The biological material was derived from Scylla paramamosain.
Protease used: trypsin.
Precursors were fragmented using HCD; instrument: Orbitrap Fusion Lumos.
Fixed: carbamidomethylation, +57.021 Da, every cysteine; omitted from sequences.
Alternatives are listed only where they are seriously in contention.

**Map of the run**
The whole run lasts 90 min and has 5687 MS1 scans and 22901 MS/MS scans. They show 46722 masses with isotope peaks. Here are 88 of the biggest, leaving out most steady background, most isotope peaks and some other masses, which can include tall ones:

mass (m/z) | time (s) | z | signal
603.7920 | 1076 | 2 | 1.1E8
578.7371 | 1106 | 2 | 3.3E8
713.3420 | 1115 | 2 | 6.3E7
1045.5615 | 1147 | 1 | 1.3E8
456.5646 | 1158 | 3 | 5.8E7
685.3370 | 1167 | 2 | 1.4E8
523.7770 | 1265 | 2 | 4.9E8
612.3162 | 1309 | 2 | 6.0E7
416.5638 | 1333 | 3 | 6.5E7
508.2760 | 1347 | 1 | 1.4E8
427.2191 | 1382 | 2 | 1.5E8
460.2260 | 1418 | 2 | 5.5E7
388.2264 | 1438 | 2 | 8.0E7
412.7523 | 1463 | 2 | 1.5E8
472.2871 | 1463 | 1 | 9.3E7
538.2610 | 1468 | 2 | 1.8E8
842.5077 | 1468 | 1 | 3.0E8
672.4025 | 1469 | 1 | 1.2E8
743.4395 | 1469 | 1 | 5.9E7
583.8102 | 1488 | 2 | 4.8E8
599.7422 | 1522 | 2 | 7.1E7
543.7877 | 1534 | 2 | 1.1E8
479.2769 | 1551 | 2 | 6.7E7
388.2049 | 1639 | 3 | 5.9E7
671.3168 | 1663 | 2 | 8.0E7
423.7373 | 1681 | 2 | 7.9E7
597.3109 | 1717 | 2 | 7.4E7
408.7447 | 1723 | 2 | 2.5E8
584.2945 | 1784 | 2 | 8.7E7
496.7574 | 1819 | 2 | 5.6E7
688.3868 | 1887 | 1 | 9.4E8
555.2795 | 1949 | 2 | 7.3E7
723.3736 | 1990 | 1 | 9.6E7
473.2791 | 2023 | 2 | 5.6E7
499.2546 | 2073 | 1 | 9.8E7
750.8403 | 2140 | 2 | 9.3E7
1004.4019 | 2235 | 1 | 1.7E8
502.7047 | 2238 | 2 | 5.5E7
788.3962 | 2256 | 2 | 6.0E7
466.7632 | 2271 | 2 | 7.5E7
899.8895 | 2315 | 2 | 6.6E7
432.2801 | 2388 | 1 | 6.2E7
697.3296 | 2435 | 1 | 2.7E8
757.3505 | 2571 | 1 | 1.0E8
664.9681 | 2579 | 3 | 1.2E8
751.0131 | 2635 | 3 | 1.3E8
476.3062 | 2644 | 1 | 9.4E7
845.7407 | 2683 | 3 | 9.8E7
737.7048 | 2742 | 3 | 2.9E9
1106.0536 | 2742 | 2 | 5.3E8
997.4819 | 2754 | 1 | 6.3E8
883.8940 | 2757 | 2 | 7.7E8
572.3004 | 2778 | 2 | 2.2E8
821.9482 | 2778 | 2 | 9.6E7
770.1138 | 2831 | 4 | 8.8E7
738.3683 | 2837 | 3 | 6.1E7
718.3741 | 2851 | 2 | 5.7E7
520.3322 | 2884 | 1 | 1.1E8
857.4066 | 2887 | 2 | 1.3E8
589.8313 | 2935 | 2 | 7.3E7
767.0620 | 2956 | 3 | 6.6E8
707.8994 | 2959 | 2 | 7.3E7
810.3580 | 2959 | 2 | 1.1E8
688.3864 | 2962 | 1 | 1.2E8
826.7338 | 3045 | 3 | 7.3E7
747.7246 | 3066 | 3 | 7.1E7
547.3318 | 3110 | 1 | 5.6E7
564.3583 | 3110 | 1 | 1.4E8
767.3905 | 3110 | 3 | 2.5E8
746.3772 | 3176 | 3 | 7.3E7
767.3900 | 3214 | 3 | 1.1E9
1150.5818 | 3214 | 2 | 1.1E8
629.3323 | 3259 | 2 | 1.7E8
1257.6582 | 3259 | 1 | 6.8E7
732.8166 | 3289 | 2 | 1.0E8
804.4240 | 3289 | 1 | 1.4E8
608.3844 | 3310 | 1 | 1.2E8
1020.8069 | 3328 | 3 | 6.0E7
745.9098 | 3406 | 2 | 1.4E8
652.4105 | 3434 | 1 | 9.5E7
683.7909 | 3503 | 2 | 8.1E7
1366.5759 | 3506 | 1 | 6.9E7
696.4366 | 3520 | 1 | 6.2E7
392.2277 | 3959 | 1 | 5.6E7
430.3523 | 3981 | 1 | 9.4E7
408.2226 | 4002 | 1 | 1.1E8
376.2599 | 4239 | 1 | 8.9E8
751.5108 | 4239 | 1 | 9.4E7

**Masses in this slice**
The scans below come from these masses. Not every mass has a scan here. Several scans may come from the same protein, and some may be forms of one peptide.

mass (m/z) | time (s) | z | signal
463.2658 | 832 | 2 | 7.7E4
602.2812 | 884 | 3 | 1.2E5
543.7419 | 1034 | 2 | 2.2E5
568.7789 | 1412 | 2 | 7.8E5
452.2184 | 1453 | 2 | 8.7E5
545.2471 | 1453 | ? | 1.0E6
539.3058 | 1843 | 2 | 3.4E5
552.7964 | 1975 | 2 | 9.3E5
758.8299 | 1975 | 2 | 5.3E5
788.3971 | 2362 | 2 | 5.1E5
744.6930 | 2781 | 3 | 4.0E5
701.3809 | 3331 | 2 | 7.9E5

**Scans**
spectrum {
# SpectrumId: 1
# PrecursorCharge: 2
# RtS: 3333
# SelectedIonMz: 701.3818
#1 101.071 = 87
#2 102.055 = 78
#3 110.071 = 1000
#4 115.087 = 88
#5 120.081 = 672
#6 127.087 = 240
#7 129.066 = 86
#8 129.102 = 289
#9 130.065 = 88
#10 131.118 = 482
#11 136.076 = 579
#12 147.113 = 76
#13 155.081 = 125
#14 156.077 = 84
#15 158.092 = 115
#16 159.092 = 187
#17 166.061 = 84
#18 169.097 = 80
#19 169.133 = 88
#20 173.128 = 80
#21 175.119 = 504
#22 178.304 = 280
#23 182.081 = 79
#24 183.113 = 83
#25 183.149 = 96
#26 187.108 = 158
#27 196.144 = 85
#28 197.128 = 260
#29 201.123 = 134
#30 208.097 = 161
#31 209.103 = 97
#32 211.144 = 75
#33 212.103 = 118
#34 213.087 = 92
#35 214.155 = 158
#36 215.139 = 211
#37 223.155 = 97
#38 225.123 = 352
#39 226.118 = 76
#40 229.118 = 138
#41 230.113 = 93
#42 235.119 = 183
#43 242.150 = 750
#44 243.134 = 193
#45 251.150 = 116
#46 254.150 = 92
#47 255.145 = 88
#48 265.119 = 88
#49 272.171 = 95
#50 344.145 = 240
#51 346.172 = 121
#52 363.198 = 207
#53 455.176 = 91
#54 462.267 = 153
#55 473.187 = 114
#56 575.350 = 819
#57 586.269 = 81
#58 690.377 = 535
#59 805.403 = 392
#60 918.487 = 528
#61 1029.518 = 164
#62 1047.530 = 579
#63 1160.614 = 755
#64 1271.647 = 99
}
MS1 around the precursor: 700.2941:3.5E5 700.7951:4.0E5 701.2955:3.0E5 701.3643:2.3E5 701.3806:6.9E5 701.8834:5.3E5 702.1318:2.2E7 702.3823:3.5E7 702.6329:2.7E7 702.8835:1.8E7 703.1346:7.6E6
Top hit: LQIELDDLVSTR (very strong, 99%)
Protein: Myosin motor domain-containing protein (O3P69_018921, A0AAW0SHC1)
Ion assignments: 575.35 y5; 1160.61 y10; 242.15 b2; 1047.53 y9; 690.38 y6; 918.49 y8; 175.12 y1; 805.40 y7; 225.12 b2-NH3; 344.15 LDD internal; 215.14 IE-CO internal; 363.20 y3; 243.13 IE internal; 1029.52 y9-H2O; 214.16 a2; 187.11 VS internal; 462.27 y4; 229.12 LD internal; 201.12 LD-CO internal; 346.17 y3-NH3; 158.09 y1-NH3; 473.19 ELDD internal; 1271.65 y11-NH3; 101.07 Q immonium; 169.10 VS-H2O internal; 102.06 E immonium

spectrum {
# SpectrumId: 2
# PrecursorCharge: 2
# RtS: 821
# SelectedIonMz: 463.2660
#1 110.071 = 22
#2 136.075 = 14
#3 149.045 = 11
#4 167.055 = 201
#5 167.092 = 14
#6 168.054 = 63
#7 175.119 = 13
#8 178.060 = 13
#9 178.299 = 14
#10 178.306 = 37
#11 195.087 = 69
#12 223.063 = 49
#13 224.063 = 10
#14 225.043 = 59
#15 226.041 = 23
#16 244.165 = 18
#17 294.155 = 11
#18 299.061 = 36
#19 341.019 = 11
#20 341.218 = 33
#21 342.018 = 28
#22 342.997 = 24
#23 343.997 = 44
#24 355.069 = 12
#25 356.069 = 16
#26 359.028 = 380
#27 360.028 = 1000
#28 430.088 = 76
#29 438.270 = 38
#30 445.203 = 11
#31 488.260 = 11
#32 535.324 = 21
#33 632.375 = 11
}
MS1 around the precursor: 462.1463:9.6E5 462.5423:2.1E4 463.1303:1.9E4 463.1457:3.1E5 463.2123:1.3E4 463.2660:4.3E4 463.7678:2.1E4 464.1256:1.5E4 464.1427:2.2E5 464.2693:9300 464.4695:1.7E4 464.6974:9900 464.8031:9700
Top hit: GHVPPPPPK (strong, 90%)
Protein: Galectin (O3P69_018574, A0AAW0T3N2)
Ion assignments: 195.09 b2; 438.27 y4; 341.22 y3; 110.07 H immonium; 535.32 y5; 244.17 y2; 167.09 a2; 488.26 b5; 294.16 b3; 632.38 y6

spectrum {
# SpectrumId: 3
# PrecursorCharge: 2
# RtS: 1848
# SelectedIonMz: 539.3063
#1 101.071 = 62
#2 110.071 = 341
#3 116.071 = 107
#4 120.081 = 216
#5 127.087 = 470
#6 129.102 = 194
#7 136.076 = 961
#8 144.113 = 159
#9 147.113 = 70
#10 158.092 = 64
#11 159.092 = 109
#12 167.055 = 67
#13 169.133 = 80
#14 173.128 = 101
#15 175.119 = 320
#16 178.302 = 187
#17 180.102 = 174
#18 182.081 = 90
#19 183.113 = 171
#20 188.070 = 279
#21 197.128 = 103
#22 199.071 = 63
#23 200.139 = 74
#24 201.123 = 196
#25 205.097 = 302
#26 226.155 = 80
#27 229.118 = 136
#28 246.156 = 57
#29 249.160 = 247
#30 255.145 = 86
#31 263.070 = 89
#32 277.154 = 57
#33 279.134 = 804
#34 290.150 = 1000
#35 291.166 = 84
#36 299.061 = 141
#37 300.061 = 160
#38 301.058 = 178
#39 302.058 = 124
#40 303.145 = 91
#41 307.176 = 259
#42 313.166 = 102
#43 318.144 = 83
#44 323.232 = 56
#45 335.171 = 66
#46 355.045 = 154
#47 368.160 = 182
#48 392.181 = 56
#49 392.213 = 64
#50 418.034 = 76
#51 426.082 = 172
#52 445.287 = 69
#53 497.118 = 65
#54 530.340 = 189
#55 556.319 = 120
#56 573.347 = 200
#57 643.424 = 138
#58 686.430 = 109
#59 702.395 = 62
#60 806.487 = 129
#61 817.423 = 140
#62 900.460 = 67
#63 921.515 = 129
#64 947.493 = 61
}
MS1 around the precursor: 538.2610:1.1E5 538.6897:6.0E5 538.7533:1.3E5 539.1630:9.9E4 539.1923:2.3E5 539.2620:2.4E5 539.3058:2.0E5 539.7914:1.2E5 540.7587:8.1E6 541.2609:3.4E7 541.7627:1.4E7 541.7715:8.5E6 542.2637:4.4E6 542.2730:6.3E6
Top hit: LDYIQVK(carb)R (moderate, 75%); another sequence or form (very weak, 25%)
Protein: Myosin motor domain-containing protein (O3P69_018921, A0AAW0SHC1), if the peptide is right
Ion assignments: 136.08 Y immonium; 175.12 y1; 573.35 y4; 201.12 a2; 229.12 b2; 556.32 y4-NH3; 686.43 y5; 445.29 y3; 158.09 y1-NH3; 101.07 Q immonium; 947.49 y7-NH3; 392.18 b3

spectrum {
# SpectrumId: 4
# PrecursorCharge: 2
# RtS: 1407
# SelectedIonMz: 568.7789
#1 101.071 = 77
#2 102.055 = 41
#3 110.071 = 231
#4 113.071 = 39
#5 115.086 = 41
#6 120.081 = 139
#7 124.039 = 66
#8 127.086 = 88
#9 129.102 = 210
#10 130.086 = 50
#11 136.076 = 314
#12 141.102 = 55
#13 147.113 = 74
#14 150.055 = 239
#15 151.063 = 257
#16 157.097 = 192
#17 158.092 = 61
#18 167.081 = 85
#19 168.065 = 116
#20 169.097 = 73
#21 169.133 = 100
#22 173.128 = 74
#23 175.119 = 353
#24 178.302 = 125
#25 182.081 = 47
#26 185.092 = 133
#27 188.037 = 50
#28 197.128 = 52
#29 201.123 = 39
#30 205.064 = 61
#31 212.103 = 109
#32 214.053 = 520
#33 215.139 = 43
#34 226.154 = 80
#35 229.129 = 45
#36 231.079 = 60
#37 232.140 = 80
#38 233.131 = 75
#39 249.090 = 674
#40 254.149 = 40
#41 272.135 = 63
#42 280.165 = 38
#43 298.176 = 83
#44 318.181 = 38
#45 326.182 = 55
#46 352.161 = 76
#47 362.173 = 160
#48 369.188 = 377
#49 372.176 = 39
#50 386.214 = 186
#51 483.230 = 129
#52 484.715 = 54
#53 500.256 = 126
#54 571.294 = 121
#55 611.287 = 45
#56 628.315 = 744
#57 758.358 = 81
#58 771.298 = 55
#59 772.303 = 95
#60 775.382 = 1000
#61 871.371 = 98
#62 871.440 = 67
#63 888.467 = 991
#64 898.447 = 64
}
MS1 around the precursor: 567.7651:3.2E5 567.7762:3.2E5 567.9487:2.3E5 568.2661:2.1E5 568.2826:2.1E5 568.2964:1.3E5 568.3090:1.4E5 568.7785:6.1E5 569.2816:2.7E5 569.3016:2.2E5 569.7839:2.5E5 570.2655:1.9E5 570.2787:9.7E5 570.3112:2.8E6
Top hit: TM(ox)LFGANPNR (very strong, 99%)
Protein: Uncharacterized protein (O3P69_015884, A0AAW0T7W8)
Ion assignments: 775.38 y7; 888.47 y8; 628.32 y6; 249.09 b2; 369.19 y3-NH3; 175.12 y1; 386.21 y3; 362.17 b3; 120.08 F immonium; 185.09 b2-CH4SO; 483.23 y4-NH3; 500.26 y4; 571.29 y5; 212.10 NP internal; 298.18 b3-CH4SO; 758.36 y7-NH3; 871.44 y8-NH3; 272.14 y2-NH3; 158.09 y1-NH3; 231.08 b2-H2O; 611.29 y6-NH3; 318.18 LFG internal

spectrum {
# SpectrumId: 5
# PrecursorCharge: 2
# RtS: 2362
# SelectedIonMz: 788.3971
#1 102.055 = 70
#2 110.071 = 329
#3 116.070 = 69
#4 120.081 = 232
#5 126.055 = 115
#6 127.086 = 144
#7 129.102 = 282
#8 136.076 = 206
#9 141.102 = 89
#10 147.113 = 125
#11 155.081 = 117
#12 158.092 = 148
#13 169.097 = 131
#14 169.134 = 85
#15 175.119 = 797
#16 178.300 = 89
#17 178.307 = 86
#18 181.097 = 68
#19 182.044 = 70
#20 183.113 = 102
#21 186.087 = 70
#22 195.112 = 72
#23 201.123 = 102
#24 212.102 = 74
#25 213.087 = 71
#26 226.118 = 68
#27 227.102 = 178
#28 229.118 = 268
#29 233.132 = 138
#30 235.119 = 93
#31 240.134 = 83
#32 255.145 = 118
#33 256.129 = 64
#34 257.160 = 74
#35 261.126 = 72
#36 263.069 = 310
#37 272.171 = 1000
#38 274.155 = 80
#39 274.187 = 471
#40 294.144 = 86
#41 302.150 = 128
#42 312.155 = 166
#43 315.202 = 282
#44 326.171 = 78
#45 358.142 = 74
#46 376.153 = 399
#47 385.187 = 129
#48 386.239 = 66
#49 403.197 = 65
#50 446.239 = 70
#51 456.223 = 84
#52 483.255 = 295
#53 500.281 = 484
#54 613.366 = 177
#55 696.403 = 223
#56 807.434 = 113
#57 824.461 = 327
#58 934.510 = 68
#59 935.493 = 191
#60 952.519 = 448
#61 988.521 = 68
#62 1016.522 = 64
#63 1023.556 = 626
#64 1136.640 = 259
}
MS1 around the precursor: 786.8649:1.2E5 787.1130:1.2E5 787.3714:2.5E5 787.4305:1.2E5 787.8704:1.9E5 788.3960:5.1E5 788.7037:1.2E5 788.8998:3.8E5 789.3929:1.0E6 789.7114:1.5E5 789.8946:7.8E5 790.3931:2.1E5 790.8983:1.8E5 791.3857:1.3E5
Top hit: LDM(ox)LAQQM(ox)LPEVR (very strong, 99%)
Protein: Uncharacterized protein (O3P69_015884, A0AAW0T7W8)
Ion assignments: 175.12 y1; 1023.56 y9-CH4SO; 500.28 y4; 274.19 y2; 952.52 y8-CH4SO; 376.15 b3; 824.46 y7-CH4SO; 483.26 y4-NH3; 229.12 b2; 1136.64 y10-CH4SO; 696.40 y6-CH4SO; 613.37 y5; 312.16 b3-CH4SO; 158.09 y1-NH3; 201.12 a2; 326.17 PEV internal; 257.16 y2-NH3; 358.14 b3-H2O; 102.06 E immonium; 1016.52 y8

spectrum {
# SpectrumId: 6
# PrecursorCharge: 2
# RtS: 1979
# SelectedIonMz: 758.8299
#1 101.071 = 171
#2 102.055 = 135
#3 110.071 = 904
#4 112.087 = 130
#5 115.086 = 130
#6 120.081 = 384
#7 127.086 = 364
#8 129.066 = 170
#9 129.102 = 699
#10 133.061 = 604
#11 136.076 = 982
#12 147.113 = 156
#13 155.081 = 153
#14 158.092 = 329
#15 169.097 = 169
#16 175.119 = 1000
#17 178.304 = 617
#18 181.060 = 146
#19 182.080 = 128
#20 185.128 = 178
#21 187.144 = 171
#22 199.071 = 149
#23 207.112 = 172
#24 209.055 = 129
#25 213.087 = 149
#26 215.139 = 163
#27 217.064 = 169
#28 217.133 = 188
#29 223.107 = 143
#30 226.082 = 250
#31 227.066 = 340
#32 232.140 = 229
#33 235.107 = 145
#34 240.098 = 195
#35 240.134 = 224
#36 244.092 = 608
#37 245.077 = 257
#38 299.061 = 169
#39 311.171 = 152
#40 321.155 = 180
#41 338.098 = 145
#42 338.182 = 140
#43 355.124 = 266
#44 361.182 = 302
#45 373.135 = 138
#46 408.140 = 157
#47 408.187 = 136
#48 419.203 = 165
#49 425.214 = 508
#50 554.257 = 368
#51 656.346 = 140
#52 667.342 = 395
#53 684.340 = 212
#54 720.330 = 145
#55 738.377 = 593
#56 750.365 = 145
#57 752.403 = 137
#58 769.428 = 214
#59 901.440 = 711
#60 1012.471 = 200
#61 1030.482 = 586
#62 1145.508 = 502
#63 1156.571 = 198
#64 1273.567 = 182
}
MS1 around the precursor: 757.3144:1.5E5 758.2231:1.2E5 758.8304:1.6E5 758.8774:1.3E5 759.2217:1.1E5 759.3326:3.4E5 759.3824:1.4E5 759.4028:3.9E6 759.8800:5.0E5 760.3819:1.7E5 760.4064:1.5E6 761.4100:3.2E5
Top hit: DQQDEYALESYR (very strong, 99%)
Protein: acetyl-CoA C-acetyltransferase (O3P69_011092, A0AAW0STC3)
Ion assignments: 175.12 y1; 136.08 Y immonium; 901.44 y7; 244.09 b2; 738.38 y6; 1030.48 y8; 425.21 y3; 1145.51 y9; 667.34 y5; 554.26 y4; 227.07 b2-NH3; 158.09 y1-NH3; 361.18 y6-NH3²⁺; 355.12 b3-NH3; 245.08 DE internal; 226.08 b2-H2O; 1012.47 y8-H2O; 1273.57 y10; 321.16 y2-NH3; 185.13 AL internal; 207.11 YA-CO internal; 101.07 Q immonium; 408.14 DEY internal; 235.11 YA internal; 338.18 y2; 373.14 QDE internal; 408.19 y3-NH3; 102.06 E immonium; 112.09 R-NH3 immonium

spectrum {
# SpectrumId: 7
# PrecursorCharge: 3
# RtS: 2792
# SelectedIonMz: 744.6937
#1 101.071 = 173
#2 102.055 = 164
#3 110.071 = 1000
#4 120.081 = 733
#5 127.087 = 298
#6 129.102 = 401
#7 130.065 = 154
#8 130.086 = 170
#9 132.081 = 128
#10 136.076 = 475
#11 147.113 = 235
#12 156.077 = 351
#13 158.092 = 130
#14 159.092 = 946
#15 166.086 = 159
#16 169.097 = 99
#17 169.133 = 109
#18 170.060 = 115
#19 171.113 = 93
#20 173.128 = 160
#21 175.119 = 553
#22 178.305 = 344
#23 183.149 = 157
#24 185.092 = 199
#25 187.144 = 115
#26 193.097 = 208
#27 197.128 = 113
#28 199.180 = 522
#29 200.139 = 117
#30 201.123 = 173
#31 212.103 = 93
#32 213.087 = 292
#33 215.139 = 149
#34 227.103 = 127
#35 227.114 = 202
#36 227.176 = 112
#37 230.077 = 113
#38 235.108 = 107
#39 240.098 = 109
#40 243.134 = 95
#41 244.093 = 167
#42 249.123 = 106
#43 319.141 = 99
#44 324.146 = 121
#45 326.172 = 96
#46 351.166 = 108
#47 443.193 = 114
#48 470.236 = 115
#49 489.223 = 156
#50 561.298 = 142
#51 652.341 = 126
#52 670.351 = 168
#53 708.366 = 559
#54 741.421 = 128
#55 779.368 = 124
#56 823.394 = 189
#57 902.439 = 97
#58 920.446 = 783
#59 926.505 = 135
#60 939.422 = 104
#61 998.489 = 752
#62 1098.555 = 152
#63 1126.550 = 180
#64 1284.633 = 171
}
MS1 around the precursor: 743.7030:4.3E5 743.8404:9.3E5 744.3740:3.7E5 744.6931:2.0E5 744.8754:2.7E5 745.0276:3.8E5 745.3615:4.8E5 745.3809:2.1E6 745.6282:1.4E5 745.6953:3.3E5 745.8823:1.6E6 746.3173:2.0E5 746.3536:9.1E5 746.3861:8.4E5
Top hit: SRPEVTVGGDQWPDFTVGER (strong, 90%)
Protein: Galectin (O3P69_018574, A0AAW0T3N2)
Ion assignments: 159.09 W immonium; 920.45 y8; 998.49 b10; 120.08 F immonium; 708.37 y6; 175.12 y1; 227.11 b2-NH3; 823.39 y7; 1126.55 b11; 101.07 Q immonium; 670.35 b6; 102.06 E immonium; 1098.56 a11; 561.30 y5; 158.09 y1-NH3; 652.34 b6-H2O; 470.24 b4; 230.08 GGD internal; 902.44 y8-H2O; 326.17 PEV internal

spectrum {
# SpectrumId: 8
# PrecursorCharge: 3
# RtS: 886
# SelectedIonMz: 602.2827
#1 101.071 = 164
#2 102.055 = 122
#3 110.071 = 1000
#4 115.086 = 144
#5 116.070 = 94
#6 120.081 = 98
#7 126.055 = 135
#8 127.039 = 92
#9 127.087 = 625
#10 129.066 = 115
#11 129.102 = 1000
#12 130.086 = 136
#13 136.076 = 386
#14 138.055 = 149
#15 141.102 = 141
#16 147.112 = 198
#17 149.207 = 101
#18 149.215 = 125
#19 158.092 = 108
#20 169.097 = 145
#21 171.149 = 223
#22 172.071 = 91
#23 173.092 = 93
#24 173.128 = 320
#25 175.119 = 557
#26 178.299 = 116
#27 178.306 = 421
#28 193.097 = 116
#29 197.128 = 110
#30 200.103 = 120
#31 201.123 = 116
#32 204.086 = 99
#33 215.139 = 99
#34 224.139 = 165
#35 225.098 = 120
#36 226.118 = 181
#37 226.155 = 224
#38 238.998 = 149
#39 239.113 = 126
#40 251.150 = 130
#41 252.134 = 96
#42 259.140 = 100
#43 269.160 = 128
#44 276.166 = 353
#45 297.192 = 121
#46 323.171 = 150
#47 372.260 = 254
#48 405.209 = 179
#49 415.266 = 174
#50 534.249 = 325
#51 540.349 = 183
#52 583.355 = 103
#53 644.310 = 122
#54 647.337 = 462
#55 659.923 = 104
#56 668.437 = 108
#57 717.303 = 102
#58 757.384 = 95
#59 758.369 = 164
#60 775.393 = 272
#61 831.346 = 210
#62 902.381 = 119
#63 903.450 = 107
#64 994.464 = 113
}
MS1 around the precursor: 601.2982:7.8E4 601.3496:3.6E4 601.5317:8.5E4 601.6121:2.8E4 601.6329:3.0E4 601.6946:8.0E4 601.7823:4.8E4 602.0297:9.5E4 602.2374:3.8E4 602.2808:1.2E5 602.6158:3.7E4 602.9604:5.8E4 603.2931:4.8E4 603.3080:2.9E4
Top hit: KADEESGNAQQLEETR (very strong, 99%)
Protein: Myosin motor domain-containing protein (O3P69_018921, A0AAW0SHC1)
Ion assignments: 175.12 y1; 647.34 y5; 276.17 y2; 534.25 y4; 775.39 y6; 831.35 b8; 405.21 y3; 758.37 y6-NH3; 101.07 Q immonium; 102.06 E immonium; 902.38 b9; 158.09 y1-NH3; 903.45 y7; 717.30 b7; 259.14 y2-NH3; 757.38 y6-H2O

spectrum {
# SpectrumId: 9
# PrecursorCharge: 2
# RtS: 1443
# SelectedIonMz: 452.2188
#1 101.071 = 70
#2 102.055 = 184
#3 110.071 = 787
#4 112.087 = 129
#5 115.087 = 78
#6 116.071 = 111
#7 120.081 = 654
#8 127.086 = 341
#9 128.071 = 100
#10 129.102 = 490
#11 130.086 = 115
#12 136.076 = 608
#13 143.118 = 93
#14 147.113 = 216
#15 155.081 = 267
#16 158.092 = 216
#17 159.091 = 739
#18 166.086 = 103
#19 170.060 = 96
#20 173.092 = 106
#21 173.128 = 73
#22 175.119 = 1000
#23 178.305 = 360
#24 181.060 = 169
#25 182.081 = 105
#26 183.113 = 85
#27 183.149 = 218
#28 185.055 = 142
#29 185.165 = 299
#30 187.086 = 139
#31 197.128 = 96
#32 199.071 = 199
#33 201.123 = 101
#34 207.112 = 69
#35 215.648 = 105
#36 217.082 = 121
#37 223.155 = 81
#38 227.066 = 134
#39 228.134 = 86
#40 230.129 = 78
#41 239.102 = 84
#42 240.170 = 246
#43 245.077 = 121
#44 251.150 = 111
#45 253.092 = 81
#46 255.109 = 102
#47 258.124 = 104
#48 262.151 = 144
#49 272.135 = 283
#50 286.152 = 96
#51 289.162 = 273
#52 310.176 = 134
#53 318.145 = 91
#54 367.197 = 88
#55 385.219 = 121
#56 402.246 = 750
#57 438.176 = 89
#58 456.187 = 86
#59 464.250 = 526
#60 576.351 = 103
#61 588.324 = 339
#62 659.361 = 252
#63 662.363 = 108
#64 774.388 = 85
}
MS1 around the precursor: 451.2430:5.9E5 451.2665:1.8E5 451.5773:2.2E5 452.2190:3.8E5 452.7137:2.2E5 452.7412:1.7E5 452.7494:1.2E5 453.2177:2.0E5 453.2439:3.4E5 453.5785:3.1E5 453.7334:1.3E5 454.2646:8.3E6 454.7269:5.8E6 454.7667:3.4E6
Top hit: EDAWLNR (very strong, 98%)
Protein: Galectin (O3P69_018574, A0AAW0T3N2)
Ion assignments: 175.12 y1; 402.25 y3; 159.09 W immonium; 588.32 y4; 272.14 y2-NH3; 289.16 y2; 659.36 y5; 158.09 y1-NH3; 102.06 a1; 227.07 b2-H2O; 112.09 R-NH3 immonium; 245.08 b2; 217.08 a2; 385.22 y3-NH3; 286.15 y4-NH3²⁺; 774.39 y6

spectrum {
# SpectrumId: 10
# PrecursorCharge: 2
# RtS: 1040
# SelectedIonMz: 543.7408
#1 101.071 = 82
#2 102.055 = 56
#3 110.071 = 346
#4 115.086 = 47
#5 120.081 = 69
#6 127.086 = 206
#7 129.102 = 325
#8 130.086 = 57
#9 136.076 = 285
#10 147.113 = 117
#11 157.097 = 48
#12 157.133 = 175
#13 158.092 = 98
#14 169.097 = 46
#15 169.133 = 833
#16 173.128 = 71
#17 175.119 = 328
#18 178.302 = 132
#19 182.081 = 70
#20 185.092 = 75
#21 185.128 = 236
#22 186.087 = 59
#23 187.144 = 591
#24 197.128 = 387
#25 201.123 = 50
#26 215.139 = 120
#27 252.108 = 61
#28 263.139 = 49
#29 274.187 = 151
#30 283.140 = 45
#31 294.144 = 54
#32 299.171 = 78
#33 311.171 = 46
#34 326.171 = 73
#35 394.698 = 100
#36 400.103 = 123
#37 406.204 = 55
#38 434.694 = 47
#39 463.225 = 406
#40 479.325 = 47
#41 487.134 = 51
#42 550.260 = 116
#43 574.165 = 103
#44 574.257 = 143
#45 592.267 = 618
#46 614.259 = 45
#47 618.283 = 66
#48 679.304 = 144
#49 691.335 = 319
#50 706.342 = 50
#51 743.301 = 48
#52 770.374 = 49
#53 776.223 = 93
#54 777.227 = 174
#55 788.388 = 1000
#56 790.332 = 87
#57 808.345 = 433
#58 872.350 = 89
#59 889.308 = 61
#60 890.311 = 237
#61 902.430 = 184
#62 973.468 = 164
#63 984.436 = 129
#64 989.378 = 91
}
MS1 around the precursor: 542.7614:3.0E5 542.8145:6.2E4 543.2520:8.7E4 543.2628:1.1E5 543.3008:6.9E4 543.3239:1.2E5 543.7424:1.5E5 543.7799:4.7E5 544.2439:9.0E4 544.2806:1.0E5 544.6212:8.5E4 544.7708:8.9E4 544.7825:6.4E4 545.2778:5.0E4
Top hit: TLEEYM(ox)ER (very strong, 99%)
Protein: Myosin motor domain-containing protein (O3P69_018921, A0AAW0SHC1)
Ion assignments: 187.14 a2; 808.35 y6-CH4SO; 197.13 b2-H2O; 175.12 y1; 136.08 Y immonium; 679.30 y5-CH4SO; 215.14 b2; 550.26 y4-CH4SO; 158.09 y1-NH3; 872.35 y6; 326.17 b3-H2O; 102.06 E immonium; 743.30 y5; 614.26 y4

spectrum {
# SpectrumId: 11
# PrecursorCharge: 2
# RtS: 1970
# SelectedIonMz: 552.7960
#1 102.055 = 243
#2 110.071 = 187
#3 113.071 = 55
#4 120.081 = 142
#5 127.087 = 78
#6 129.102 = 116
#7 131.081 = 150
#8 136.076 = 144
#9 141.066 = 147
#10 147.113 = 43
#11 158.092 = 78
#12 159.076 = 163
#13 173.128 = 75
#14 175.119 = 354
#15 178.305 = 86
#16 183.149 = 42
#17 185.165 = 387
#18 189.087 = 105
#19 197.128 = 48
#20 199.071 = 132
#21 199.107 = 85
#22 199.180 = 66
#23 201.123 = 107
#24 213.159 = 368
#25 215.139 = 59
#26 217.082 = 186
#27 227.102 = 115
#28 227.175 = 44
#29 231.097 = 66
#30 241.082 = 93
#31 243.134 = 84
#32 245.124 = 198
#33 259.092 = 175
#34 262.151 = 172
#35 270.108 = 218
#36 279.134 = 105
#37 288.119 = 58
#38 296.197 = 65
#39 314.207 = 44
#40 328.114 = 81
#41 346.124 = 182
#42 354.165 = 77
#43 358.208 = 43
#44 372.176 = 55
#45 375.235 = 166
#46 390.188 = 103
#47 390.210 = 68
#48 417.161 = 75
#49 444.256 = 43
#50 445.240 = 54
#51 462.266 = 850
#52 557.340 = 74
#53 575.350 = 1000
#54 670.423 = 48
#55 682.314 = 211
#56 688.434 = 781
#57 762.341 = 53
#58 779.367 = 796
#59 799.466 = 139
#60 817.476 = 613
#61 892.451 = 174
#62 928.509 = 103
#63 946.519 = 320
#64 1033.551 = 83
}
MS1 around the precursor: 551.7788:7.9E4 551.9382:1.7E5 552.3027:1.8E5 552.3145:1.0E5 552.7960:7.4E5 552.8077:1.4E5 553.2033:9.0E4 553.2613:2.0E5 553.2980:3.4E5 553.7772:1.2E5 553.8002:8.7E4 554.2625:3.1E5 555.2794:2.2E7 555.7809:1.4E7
Top hit: ASEELLSISR (very strong, 99%)
Protein: Galectin (O3P69_018574, A0AAW0T3N2)
Ion assignments: 575.35 y5; 462.27 y4; 688.43 y6; 817.48 y7; 175.12 y1; 946.52 y8; 102.06 E immonium; 270.11 b3-H2O; 245.12 y2-NH3; 217.08 SE internal; 346.12 SEE internal; 259.09 EE internal; 262.15 y2; 375.24 y3; 159.08 b2; 131.08 a2; 141.07 b2-H2O; 799.47 y7-H2O; 199.07 SE-H2O internal; 201.12 LS internal; 189.09 SE-CO internal; 928.51 y8-H2O; 241.08 EE-H2O internal; 243.13 EL internal; 1033.55 y9; 328.11 SEE-H2O internal; 158.09 y1-NH3; 354.17 EEL-H2O internal; 173.13 LS-CO internal; 417.16 b4; 557.34 y5-H2O; 231.10 EE-CO internal; 199.18 LL-CO internal; 296.20 LLS-H2O internal; 215.14 EL-CO internal; 288.12 b3; 372.18 EEL internal; 445.24 y4-NH3; 670.42 y6-H2O; 227.18 LL internal; 314.21 LLS internal; 358.21 y3-NH3; 444.26 y4-H2O

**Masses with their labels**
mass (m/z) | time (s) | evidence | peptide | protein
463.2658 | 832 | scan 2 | GHVPPPPPK | Galectin (A0AAW0T3N2)
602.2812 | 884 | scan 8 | KADEESGNAQQLEETR | Myosin motor domain-containing protein (A0AAW0SHC1)
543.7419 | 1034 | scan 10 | TLEEYM(ox)ER | Myosin motor domain-containing protein (A0AAW0SHC1)
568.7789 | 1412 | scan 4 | TM(ox)LFGANPNR | Uncharacterized protein (A0AAW0T7W8)
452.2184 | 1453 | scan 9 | EDAWLNR | Galectin (A0AAW0T3N2)
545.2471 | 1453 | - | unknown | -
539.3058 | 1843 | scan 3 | LDYIQVK(carb)R (uncertain) | Myosin motor domain-containing protein (A0AAW0SHC1), if the peptide is right
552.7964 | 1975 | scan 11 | ASEELLSISR | Galectin (A0AAW0T3N2)
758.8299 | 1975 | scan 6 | DQQDEYALESYR | acetyl-CoA C-acetyltransferase (A0AAW0STC3)
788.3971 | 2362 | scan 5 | LDM(ox)LAQQM(ox)LPEVR | Uncharacterized protein (A0AAW0T7W8)
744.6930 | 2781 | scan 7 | SRPEVTVGGDQWPDFTVGER | Galectin (A0AAW0T3N2)
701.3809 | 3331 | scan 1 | LQIELDDLVSTR | Myosin motor domain-containing protein (A0AAW0SHC1)

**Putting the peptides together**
- Scans 1, 8 and 10: 3 peptides of Myosin motor domain-containing protein (O3P69_018921, A0AAW0SHC1). These scans cover residues 1039-1054, 1151-1158 and 1169-1180 of its 1675 residues. Scan 3 may belong here too.
- Scans 2, 7, 9 and 11: 4 peptides of Galectin (O3P69_018574, A0AAW0T3N2). These scans cover residues 194-200, 214-223, 260-268 and 347-366 of its 440 residues.
- Scans 4 and 5: 2 peptides of Uncharacterized protein (O3P69_015884, A0AAW0T7W8). These scans cover residues 201-223 of its 227 residues.